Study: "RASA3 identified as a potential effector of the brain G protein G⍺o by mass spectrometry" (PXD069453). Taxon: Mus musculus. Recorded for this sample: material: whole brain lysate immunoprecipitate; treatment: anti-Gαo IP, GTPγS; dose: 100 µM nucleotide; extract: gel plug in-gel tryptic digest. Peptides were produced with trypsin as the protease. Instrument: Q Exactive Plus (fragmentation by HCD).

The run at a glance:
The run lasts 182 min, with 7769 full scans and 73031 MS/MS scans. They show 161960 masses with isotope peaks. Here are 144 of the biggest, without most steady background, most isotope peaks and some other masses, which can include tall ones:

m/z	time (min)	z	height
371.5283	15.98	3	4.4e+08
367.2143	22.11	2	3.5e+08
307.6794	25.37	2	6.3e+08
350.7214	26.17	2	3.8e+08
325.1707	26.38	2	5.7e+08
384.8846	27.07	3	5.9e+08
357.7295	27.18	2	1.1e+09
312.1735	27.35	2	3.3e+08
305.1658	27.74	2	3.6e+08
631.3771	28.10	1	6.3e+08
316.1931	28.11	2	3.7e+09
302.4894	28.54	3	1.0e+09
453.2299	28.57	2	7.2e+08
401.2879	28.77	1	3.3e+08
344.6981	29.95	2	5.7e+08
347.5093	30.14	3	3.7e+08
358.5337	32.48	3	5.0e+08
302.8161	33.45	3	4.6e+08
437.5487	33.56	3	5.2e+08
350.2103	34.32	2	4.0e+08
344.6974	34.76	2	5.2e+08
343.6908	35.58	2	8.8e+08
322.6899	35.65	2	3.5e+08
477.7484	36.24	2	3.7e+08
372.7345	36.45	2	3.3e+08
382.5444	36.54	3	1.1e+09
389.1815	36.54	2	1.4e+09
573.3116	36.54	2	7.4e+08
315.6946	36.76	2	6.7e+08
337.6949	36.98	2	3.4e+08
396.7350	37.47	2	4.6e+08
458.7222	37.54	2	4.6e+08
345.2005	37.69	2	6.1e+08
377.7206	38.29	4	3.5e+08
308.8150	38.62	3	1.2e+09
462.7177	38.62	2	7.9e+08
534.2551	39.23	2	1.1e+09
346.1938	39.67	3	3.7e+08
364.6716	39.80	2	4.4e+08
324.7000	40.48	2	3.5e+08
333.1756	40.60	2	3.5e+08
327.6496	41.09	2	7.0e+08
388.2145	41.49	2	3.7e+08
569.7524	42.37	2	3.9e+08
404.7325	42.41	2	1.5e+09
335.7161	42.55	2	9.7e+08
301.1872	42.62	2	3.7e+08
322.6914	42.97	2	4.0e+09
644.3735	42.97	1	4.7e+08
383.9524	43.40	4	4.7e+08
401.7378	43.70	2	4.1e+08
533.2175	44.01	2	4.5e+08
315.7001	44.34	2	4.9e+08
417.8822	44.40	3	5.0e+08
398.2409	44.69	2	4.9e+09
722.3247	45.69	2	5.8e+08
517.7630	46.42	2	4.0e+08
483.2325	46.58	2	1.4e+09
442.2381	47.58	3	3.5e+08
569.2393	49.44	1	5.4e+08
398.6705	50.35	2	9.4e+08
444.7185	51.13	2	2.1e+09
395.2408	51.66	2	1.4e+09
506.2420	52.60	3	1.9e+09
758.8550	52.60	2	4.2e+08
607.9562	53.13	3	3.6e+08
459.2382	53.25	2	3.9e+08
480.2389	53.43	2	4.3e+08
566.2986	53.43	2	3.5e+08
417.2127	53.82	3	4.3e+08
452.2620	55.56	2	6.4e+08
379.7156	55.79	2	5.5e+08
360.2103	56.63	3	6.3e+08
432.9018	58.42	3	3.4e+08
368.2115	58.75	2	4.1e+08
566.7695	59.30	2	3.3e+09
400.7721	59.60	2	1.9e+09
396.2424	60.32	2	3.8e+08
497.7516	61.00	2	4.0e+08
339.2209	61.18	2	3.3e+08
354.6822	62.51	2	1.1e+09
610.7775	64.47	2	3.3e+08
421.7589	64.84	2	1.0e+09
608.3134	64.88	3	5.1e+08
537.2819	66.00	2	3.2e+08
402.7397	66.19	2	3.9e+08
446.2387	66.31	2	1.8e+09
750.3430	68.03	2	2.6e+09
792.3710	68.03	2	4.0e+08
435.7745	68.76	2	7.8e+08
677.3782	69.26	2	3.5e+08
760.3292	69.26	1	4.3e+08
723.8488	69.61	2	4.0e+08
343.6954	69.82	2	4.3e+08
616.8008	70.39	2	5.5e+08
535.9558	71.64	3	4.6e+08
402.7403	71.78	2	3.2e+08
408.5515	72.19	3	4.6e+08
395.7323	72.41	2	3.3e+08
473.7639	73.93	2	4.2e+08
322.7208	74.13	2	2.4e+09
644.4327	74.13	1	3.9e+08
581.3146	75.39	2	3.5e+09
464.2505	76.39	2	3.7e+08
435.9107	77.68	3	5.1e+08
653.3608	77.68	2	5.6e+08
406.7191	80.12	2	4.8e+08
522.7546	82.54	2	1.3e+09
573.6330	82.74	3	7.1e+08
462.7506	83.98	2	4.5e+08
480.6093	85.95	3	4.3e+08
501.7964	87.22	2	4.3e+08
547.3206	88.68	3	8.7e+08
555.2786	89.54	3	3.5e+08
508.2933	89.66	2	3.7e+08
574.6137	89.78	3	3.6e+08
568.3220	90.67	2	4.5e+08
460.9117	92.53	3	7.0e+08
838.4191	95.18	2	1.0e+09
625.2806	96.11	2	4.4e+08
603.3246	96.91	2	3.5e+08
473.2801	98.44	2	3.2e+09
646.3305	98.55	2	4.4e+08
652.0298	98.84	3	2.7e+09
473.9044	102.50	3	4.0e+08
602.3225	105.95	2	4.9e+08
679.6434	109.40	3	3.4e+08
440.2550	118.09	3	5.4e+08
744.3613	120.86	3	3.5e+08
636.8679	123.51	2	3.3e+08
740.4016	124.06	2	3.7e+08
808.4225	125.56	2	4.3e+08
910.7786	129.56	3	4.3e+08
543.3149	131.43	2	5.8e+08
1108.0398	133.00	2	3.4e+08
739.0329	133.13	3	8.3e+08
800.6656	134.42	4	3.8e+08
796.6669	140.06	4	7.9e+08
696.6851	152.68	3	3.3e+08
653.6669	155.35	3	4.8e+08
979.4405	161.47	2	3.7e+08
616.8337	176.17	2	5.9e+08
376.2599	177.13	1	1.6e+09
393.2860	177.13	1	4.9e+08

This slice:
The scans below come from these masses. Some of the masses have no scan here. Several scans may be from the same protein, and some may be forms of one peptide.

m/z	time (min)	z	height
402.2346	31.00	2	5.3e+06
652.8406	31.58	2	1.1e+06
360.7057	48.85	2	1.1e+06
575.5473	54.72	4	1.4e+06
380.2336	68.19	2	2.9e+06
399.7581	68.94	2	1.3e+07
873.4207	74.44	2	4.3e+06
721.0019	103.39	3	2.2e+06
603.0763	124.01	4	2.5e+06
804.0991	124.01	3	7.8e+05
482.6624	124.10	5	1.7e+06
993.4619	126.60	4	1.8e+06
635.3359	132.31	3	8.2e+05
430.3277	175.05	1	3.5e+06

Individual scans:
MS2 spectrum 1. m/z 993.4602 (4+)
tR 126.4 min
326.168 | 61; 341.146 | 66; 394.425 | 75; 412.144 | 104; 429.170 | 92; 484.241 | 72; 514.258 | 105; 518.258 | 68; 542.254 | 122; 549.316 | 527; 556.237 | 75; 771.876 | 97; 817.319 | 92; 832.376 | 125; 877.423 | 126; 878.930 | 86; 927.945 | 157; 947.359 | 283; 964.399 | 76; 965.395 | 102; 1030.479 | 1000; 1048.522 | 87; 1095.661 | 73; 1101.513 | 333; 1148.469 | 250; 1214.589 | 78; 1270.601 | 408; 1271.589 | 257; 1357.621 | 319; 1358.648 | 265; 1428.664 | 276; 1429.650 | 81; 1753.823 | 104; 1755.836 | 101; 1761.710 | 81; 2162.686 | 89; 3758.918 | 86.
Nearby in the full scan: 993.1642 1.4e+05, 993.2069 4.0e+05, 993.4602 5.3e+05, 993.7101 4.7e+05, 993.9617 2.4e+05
Peptide call: NQEGLC(+57.02)DFPSPENSQGILQTPDIASPSADRPEGEGQK picked at isotope +2
Probability correct: 60%
Alternative assignments: NQEGLC(+57.02)DFPSPEN(+0.98)SQGILQTPDIASPSADRPEGEGQK picked at isotope +1, probability 25%; NQEGLC(+57.02)DFPSPENSQ(+0.98)GILQTPDIASPSADRPEGEGQK picked at isotope +1, probability 5%
Deamidation and a 13C precursor both add about 1 Da.
From: G protein-regulated inducer of neurite outgrowth 3 (Gprin3, Q8BWS5)
Assignments for the first candidate: 326.168 internal PDI, 341.146 internal PEN, 412.144 b4-NH3, 429.170 b4, 484.241 internal PDIAS, 518.258 y5, 542.254 b5, 556.237 internal PENSQ, 817.319 b7, 877.423 y17^2+, 927.945 y18^2+, 947.359 b8-NH3, 964.399 b8, 965.395 b8 iso1, 1048.522 y20^2+, 1148.469 b10, 1270.601 y12, 1357.621 y13, 1428.664 y14, 1753.823 y17

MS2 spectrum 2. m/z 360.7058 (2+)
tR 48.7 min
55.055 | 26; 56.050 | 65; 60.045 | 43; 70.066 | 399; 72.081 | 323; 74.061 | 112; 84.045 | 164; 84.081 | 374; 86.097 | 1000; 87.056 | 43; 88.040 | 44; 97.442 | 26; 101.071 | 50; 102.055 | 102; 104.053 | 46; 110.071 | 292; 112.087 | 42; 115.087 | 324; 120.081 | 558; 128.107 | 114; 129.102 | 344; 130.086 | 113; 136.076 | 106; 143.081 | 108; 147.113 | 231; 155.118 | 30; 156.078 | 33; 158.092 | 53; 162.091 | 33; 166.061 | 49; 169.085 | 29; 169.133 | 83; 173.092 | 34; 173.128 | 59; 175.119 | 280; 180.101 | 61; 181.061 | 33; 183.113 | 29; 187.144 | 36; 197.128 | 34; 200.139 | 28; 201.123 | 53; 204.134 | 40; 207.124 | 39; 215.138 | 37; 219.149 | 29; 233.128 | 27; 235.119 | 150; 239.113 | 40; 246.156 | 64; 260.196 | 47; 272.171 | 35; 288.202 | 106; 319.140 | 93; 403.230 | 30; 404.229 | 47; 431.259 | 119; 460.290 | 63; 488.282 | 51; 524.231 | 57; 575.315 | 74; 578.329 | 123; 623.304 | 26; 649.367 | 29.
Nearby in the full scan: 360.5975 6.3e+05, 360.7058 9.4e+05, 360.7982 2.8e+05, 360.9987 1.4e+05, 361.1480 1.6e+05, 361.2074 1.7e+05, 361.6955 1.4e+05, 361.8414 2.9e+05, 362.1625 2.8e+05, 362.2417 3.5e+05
Peptide call: AAFGNIK
Probability correct: 99%
From: Protein EFR3 homolog B (Efr3b, Q6ZQ18)
Assignments: 84.081 imm(K-NH3), 86.097 imm(L/I), 87.056 imm(N), 115.087 a2, 120.081 imm(F), 129.102 y1-H2O, 130.086 y1-NH3, 143.081 b2, 147.113 y1, 260.196 y2, 319.140 internal FGN, 431.259 y4, 578.329 y5, 649.367 y6

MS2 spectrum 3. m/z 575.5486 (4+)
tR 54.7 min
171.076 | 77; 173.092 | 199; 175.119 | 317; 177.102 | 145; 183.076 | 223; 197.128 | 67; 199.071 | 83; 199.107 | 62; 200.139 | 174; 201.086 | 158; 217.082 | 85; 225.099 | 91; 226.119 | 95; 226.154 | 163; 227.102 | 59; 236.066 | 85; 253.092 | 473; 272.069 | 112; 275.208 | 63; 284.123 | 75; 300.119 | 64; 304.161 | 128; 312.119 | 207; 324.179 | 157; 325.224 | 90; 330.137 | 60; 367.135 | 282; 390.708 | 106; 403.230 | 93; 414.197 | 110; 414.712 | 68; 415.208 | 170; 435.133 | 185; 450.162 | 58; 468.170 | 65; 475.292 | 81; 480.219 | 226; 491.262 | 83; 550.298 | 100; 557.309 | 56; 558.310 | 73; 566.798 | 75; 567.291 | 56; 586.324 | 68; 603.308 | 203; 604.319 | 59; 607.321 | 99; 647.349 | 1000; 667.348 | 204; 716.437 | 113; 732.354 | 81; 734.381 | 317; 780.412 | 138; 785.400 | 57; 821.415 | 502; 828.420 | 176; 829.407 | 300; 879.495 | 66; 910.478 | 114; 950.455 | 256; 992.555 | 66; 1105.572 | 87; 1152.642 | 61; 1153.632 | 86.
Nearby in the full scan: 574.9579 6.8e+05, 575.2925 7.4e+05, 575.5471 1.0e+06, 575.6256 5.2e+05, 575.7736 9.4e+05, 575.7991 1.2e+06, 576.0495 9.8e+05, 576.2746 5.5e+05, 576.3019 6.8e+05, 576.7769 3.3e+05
Peptide call: DHNIPQESPKPVKPQ(+0.98)GELER
Probability correct: 70%
Alternative assignments: DHNIPQ(+0.98)ESPKPVKPQGELER, probability 15%; anything else, probability 15%
These differ only in where the modification sits.
From: Myosin-10 (Myh10, Q5SV64)
Assignments for the first candidate: 175.119 y1, 225.099 a2, 253.092 b2, 284.123 internal PQ(+0.98)G, 304.161 y2, 325.224 internal KPV, 367.135 b3, 415.208 y7^2+, 480.219 b4, 603.308 y5, 607.321 y16^3+, 732.354 y6, 829.407 y7, 910.478 y16^2+

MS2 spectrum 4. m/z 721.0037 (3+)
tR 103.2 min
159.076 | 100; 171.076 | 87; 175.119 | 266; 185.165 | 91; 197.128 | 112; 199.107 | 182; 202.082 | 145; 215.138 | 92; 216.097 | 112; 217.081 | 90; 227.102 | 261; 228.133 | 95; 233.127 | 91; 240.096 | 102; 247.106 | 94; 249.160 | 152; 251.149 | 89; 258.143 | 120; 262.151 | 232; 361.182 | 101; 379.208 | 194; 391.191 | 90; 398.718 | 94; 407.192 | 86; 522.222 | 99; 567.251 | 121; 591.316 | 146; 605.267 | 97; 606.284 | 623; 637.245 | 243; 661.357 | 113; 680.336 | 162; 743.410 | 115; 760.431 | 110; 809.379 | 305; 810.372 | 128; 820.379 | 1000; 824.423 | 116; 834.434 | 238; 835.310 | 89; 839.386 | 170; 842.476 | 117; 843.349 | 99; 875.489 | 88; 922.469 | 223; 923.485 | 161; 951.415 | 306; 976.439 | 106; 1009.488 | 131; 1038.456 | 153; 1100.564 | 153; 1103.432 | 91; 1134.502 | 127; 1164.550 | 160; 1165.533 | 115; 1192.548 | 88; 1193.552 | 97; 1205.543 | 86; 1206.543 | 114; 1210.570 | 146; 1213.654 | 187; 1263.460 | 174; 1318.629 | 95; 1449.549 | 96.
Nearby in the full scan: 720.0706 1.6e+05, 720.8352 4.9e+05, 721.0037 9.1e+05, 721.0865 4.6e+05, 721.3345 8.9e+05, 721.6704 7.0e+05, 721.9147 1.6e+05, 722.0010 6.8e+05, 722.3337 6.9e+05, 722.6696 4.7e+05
Peptide call: GSGN(+0.98)HLLELSNSMVDSQESR
Probability correct: 85%
Alternative assignments: anything else, probability 15%
From: G protein-regulated inducer of neurite outgrowth 3 (Gprin3, Q8BWS5)
Assignments: 175.119 y1, 202.082 b3, 216.097 internal SQ, 217.081 internal ES, 251.149 internal HL, 262.151 y2, 391.191 y3, 567.251 b6, 606.284 y5, 680.336 b7, 809.379 b8, 820.379 y7, 922.469 b9, 951.415 y8, 1009.488 b10, 1038.456 y9, 1192.548 b12-H2O, 1193.552 b12-NH3, 1210.570 b12

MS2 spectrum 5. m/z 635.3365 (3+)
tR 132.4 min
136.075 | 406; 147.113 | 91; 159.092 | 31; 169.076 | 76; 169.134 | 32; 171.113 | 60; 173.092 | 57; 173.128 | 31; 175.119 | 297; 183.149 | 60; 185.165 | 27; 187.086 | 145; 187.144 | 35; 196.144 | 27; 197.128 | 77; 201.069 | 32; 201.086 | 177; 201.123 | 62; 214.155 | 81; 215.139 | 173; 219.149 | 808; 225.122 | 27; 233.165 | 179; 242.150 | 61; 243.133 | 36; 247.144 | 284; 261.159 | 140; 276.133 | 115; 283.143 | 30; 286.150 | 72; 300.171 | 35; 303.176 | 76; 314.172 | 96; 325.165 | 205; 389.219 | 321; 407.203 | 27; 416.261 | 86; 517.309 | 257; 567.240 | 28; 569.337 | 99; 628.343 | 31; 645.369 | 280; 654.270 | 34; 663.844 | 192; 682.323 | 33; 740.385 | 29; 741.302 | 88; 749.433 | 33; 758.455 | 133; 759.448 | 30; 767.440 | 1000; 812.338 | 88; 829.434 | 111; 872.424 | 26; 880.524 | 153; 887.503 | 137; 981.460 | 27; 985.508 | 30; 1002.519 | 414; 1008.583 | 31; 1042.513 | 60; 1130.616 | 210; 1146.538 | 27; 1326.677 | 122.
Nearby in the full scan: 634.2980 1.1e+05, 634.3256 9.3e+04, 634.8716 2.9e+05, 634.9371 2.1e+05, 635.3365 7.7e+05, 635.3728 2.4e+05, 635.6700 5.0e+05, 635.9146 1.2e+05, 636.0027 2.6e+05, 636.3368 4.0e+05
Peptide call: FVAELWK(+27.99)DEIQTIQR
Probability correct: 50%
Alternative assignments: anything else, probability 50%
From: Myosin-10 (Myh10, Q5SV64), if the peptide is right
Assignments: 159.092 imm(W), 171.113 internal VA, 173.092 internal AE-CO, 175.119 y1, 187.144 internal TI-CO, 197.128 internal TI-H2O, 201.086 internal AE, 214.155 internal IQ-CO, 215.139 internal TI, 219.149 a2, 225.122 internal EL-H2O, 242.150 internal IQ, 243.133 internal EL, 247.144 b2, 286.150 y2-NH3, 300.171 b3-H2O, 303.176 y2, 314.172 internal AEL, 416.261 y3, 517.309 y4, 628.343 y5-NH3, 645.369 y5, 663.844 y10-H2O^2+, 758.455 y6, 829.434 y13^2+, 887.503 y7, 1002.519 y8, 1146.538 b9, 1326.677 y10-H2O

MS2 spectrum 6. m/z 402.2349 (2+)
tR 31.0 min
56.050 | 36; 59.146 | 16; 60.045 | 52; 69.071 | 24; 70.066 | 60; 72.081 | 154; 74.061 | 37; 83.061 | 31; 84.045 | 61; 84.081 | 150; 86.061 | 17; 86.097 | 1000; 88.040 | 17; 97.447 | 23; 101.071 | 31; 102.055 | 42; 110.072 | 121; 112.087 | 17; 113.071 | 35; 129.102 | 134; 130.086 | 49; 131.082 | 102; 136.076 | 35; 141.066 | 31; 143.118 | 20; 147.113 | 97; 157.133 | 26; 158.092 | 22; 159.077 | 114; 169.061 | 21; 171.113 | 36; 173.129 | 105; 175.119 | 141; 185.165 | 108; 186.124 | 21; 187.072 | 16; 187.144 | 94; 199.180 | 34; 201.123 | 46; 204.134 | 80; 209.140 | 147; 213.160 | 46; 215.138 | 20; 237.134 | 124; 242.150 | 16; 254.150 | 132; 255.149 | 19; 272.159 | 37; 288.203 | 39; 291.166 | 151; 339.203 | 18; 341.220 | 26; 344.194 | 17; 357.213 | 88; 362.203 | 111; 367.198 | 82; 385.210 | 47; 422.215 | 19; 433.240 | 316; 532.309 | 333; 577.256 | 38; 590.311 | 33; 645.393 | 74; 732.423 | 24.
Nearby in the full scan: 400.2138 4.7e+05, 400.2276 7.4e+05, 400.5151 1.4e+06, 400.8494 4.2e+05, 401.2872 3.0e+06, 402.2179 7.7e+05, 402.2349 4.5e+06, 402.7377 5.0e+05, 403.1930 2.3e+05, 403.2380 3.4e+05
Peptide call: ASIVAASGK
Probability correct: 99%
From: G protein-regulated inducer of neurite outgrowth 3 (Gprin3, Q8BWS5)
Assignments: 60.045 imm(S), 72.081 imm(V), 84.081 imm(K-NH3), 86.097 imm(L/I), 129.102 y1-H2O, 130.086 y1-NH3, 131.082 a2, 141.066 b2-H2O, 143.118 internal VA-CO, 147.113 y1, 159.077 b2, 171.113 internal VA, 173.129 internal SI-CO, 185.165 internal IV-CO, 186.124 y2-H2O, 201.123 internal SI, 204.134 y2, 213.160 internal IV, 242.150 internal VAA, 254.150 b3-H2O, 272.159 b3, 291.166 y3, 344.194 y4-H2O, 362.203 y4, 433.240 y5, 532.309 y6, 645.393 y7, 732.423 y8

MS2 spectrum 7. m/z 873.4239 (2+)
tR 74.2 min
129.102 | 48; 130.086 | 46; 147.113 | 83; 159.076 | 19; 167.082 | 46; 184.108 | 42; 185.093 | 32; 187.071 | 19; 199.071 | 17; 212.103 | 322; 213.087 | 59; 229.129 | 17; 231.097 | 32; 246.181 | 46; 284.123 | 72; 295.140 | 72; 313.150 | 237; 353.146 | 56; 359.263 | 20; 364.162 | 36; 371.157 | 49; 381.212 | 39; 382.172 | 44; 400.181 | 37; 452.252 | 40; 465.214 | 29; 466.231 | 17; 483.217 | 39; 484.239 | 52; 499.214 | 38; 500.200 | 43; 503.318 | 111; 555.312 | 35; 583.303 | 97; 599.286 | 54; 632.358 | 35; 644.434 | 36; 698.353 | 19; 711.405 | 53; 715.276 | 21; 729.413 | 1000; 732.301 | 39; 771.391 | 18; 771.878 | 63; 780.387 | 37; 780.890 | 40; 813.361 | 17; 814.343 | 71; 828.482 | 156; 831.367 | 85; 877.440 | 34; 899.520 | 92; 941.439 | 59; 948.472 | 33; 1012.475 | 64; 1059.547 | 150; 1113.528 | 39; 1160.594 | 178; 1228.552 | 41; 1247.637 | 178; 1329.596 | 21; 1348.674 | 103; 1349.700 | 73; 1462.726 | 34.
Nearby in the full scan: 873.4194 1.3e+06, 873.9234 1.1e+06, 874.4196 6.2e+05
Peptide call: DAPNTSTC(+57.02)AVPEGSLVK
Probability correct: 99%
From: G protein-regulated inducer of neurite outgrowth 3 (Gprin3, Q8BWS5)
Assignments: 129.102 y1-H2O, 130.086 y1-NH3, 147.113 y1, 159.076 a2, 184.108 internal PN-CO, 187.071 b2, 212.103 internal PN, 246.181 y2, 284.123 b3, 295.140 internal PNT-H2O, 313.150 internal PNT, 359.263 y3, 371.157 internal PEGS, 400.181 internal PNTS, 484.239 internal PEGSL, 499.214 b5, 503.318 y5, 583.303 internal PEGSLV, 632.358 y6, 711.405 y7-H2O, 729.413 y7, 771.391 y15-H2O^2+, 771.878 y15-NH3^2+, 780.387 y15^2+, 780.890 y15^2+ iso1, 828.482 y8, 899.520 y9, 1059.547 y10, 1160.594 y11, 1247.637 y12, 1348.674 y13, 1462.726 y14

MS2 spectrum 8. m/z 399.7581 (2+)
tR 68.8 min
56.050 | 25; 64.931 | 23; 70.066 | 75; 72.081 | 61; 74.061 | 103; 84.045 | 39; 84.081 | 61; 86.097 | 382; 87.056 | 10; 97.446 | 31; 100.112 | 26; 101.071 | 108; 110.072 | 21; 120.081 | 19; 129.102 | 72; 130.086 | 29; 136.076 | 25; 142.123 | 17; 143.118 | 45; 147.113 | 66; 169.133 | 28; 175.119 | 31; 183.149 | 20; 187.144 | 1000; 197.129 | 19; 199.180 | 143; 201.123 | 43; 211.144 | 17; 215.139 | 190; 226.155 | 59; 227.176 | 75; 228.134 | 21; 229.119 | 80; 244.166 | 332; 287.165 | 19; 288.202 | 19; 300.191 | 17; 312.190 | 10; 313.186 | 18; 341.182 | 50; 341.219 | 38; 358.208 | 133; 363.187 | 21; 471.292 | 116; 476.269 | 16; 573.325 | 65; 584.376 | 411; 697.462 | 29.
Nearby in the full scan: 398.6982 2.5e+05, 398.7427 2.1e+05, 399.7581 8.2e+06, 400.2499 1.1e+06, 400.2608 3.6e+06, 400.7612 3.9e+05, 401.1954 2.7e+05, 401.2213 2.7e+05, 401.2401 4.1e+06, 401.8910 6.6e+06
Peptide call: TLLLNPK
Probability correct: 98%
From: G protein-regulated inducer of neurite outgrowth 3 (Gprin3, Q8BWS5)
Assignments: 70.066 imm(P), 74.061 a1, 84.081 imm(K-NH3), 86.097 imm(L/I), 87.056 imm(N), 129.102 y1-H2O, 130.086 y1-NH3, 147.113 y1, 187.144 a2, 197.129 b2-H2O, 199.180 internal LL-CO, 215.139 b2, 226.155 y2-H2O, 227.176 internal LL, 228.134 internal LN, 244.166 y2, 341.182 y3-NH3, 341.219 internal LLN, 358.208 y3, 471.292 y4, 584.376 y5, 697.462 y6

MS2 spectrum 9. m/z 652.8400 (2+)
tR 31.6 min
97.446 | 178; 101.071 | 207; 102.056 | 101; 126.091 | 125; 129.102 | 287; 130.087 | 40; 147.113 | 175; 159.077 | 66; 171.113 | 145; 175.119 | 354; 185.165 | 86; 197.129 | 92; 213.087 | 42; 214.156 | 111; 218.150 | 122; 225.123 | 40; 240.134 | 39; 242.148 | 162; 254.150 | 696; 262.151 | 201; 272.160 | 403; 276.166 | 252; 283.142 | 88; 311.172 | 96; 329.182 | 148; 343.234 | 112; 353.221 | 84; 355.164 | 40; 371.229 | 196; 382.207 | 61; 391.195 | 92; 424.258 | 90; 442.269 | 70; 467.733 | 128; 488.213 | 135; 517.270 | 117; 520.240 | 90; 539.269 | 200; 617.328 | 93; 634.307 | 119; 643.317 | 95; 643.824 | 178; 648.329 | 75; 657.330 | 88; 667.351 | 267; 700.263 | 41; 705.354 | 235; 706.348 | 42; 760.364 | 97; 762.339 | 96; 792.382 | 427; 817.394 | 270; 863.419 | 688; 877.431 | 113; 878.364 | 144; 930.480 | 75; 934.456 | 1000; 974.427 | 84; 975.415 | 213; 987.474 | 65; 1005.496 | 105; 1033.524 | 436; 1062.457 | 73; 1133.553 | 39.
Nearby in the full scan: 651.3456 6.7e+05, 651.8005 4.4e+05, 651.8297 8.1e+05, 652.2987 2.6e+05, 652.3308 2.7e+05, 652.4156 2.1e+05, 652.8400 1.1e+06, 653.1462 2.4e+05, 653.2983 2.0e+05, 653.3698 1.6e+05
Against scan 6, the neutral mass is about 501.21 Da heavier. Shared peaks include that scan's b2 and b3. Moved by the same mass: that scan's y1 to 648.329 (y5 here), y2 to 705.354 (y6 here), y3 to 792.382 (y7 here), y4 to 863.419 (y8 here), y5 to 934.456 (y9 here).
Peptide call: ASIVAASGKEESR
Probability correct: 90%
From: G protein-regulated inducer of neurite outgrowth 3 (Gprin3, Q8BWS5)
Assignments: 102.056 imm(E), 159.077 b2, 171.113 internal VA, 175.119 y1, 242.148 internal VAA, 254.150 b3-H2O, 262.151 y2, 272.160 b3, 329.182 internal VAAS, 343.234 a4, 353.221 b4-H2O, 371.229 b4, 391.195 y3, 424.258 b5-H2O, 442.269 b5, 467.733 y9^2+, 517.270 y10^2+, 520.240 y4, 617.328 y12^2+, 648.329 y5, 705.354 y6, 792.382 y7, 863.419 y8, 934.456 y9, 1033.524 y10

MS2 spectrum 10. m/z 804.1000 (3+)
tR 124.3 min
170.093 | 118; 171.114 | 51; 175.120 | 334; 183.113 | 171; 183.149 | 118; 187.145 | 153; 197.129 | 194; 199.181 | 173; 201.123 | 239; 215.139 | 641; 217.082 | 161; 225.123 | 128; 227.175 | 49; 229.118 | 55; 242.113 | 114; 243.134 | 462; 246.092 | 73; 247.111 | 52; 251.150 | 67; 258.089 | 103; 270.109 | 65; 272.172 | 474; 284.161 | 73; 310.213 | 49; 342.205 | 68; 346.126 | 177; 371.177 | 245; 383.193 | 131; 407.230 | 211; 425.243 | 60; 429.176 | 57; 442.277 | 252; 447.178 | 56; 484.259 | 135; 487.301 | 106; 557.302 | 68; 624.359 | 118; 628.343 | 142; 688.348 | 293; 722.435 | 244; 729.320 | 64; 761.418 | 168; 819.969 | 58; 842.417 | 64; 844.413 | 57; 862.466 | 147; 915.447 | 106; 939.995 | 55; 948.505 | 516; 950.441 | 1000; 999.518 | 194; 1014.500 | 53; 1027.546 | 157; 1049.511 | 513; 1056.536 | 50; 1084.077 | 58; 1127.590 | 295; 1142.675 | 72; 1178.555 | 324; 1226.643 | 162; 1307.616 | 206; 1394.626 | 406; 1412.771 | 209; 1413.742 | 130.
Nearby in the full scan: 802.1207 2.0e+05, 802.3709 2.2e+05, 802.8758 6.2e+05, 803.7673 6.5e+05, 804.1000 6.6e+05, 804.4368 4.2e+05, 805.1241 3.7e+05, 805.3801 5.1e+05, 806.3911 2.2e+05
Peptide call: ELISAPC(+57.02)LISVVQHTHHAIQR picked at isotope +1
Probability correct: 99%
From: G protein-regulated inducer of neurite outgrowth 3 (Gprin3, Q8BWS5)
Assignments: 175.120 y1, 215.139 a2, 225.123 b2-H2O, 243.134 b2, 371.177 internal PC(+57.02)L, 425.243 b4-H2O, 484.259 internal PC(+57.02)LI, 487.301 y4, 624.359 y5, 761.418 y6, 819.969 y14^2+, 862.466 y7, 939.995 y16-NH3^2+, 948.505 y16^2+, 999.518 y8, 1027.546 y18^2+, 1084.077 y19^2+, 1127.590 y9, 1226.643 y10, 1412.771 y12

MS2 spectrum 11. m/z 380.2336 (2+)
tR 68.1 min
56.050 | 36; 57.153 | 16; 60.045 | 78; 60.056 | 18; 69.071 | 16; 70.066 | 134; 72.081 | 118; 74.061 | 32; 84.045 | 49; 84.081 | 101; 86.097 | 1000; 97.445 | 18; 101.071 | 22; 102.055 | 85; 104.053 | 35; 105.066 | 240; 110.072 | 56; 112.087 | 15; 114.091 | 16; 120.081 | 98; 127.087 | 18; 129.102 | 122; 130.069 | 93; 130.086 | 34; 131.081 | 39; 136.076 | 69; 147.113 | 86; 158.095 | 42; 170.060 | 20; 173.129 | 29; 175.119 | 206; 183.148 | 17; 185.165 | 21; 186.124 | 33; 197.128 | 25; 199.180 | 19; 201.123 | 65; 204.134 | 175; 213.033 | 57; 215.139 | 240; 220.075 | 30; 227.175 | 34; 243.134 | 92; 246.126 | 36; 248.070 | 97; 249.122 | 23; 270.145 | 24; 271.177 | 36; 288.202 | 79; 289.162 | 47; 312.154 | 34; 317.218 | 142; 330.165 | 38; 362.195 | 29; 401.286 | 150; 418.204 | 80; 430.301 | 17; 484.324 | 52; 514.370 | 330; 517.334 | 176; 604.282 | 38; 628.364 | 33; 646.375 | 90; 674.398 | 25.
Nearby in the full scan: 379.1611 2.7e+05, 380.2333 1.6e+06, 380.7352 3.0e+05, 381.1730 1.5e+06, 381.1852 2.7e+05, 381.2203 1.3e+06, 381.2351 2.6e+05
Peptide call: LESLLGK
Probability correct: 90%
Assignments: 60.045 imm(S), 84.045 imm(E-H2O), 84.081 imm(K-NH3), 86.097 imm(L/I), 102.055 imm(E), 129.102 y1-H2O, 130.086 y1-NH3, 147.113 y1, 173.129 internal SL-CO, 186.124 y2-H2O, 199.180 internal LL-CO, 201.123 internal SL, 204.134 y2, 215.139 a2, 227.175 internal LL, 243.134 b2, 312.154 b3-H2O, 317.218 y3, 330.165 b3, 430.301 y4, 517.334 y5, 628.364 y6-H2O, 646.375 y6

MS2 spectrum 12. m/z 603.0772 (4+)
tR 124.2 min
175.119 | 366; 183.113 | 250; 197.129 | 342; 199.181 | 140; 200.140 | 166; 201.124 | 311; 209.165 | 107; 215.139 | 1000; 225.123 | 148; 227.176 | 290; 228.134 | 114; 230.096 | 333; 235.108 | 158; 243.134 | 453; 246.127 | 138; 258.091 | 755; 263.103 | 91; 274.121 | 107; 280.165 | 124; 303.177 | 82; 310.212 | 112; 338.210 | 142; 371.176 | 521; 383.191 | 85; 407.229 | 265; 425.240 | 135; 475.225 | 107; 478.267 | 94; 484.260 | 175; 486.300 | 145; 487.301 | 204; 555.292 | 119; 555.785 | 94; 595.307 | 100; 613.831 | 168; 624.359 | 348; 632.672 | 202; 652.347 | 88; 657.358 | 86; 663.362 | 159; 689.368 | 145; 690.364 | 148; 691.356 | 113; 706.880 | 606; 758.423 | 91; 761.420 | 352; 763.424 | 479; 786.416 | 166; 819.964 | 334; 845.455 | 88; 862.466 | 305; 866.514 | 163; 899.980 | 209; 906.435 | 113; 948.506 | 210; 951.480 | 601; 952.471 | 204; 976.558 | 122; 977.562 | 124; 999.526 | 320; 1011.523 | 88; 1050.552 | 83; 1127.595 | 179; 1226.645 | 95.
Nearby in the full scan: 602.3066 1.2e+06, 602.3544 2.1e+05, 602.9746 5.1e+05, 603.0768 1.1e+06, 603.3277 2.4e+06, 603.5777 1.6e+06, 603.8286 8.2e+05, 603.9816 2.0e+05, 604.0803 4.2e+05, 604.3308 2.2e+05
Peptide call: ELISAPC(+57.02)LISVVQHTHHAIQR
Probability correct: 99%
From: G protein-regulated inducer of neurite outgrowth 3 (Gprin3, Q8BWS5)
Assignments: 175.119 y1, 183.113 internal IS-H2O, 199.181 internal LI-CO, 200.140 internal VQ-CO, 201.124 internal IS, 215.139 a2, 225.123 b2-H2O, 227.176 internal LI, 228.134 internal VQ, 230.096 internal PC(+57.02)-CO, 243.134 b2, 246.127 internal C(+57.02)L-CO, 258.091 internal PC(+57.02), 274.121 internal C(+57.02)L, 303.177 y2, 338.210 b3-H2O, 371.176 internal PC(+57.02)L, 425.240 b4-H2O, 484.260 internal PC(+57.02)LI, 487.301 y4, 555.292 y9-H2O^2+, 555.785 y9-NH3^2+, 613.831 y10^2+, 624.359 y5, 632.672 y16^3+, 663.362 y11^2+, 706.880 y12^2+, 761.420 y6, 763.424 y13^2+, 819.964 y14^2+, 862.466 y7, 899.980 y15^2+, 948.506 y16^2+, 999.526 y8, 1226.645 y10

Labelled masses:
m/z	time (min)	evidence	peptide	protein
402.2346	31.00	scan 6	ASIVAASGK	Gprin3
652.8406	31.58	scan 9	ASIVAASGKEESR	Gprin3
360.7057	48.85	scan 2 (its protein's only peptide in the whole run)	AAFGNIK	Efr3b (rests on one peptide)
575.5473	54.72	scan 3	DHNIPQESPKPVKPQ(+0.98)GELER (site uncertain)	Myh10
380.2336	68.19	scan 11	LESLLGK	-
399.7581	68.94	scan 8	TLLLNPK	Gprin3
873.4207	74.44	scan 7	DAPNTSTC(+57.02)AVPEGSLVK	Gprin3
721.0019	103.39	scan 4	GSGN(+0.98)HLLELSNSMVDSQESR	Gprin3
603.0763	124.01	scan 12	ELISAPC(+57.02)LISVVQHTHHAIQR	Gprin3
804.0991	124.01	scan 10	ELISAPC(+57.02)LISVVQHTHHAIQR picked at isotope +1	Gprin3
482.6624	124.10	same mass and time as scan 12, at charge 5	ELISAPC(+57.02)LISVVQHTHHAIQR	Gprin3
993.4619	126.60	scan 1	NQEGLC(+57.02)DFPSPENSQGILQTPDIASPSADRPEGEGQK picked at isotope +2 (uncertain)	Gprin3
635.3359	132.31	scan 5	FVAELWK(+27.99)DEIQTIQR (uncertain)	Myh10, if the peptide is right
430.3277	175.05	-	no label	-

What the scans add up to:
- Scans 1, 4, 6, 7, 8, 9, 10 and 12: 7 peptides of G protein-regulated inducer of neurite outgrowth 3 (Gprin3, Q8BWS5). These scans cover residues 13-25, 118-155, 181-217, 358-377 and 550-556 of its 763 residues.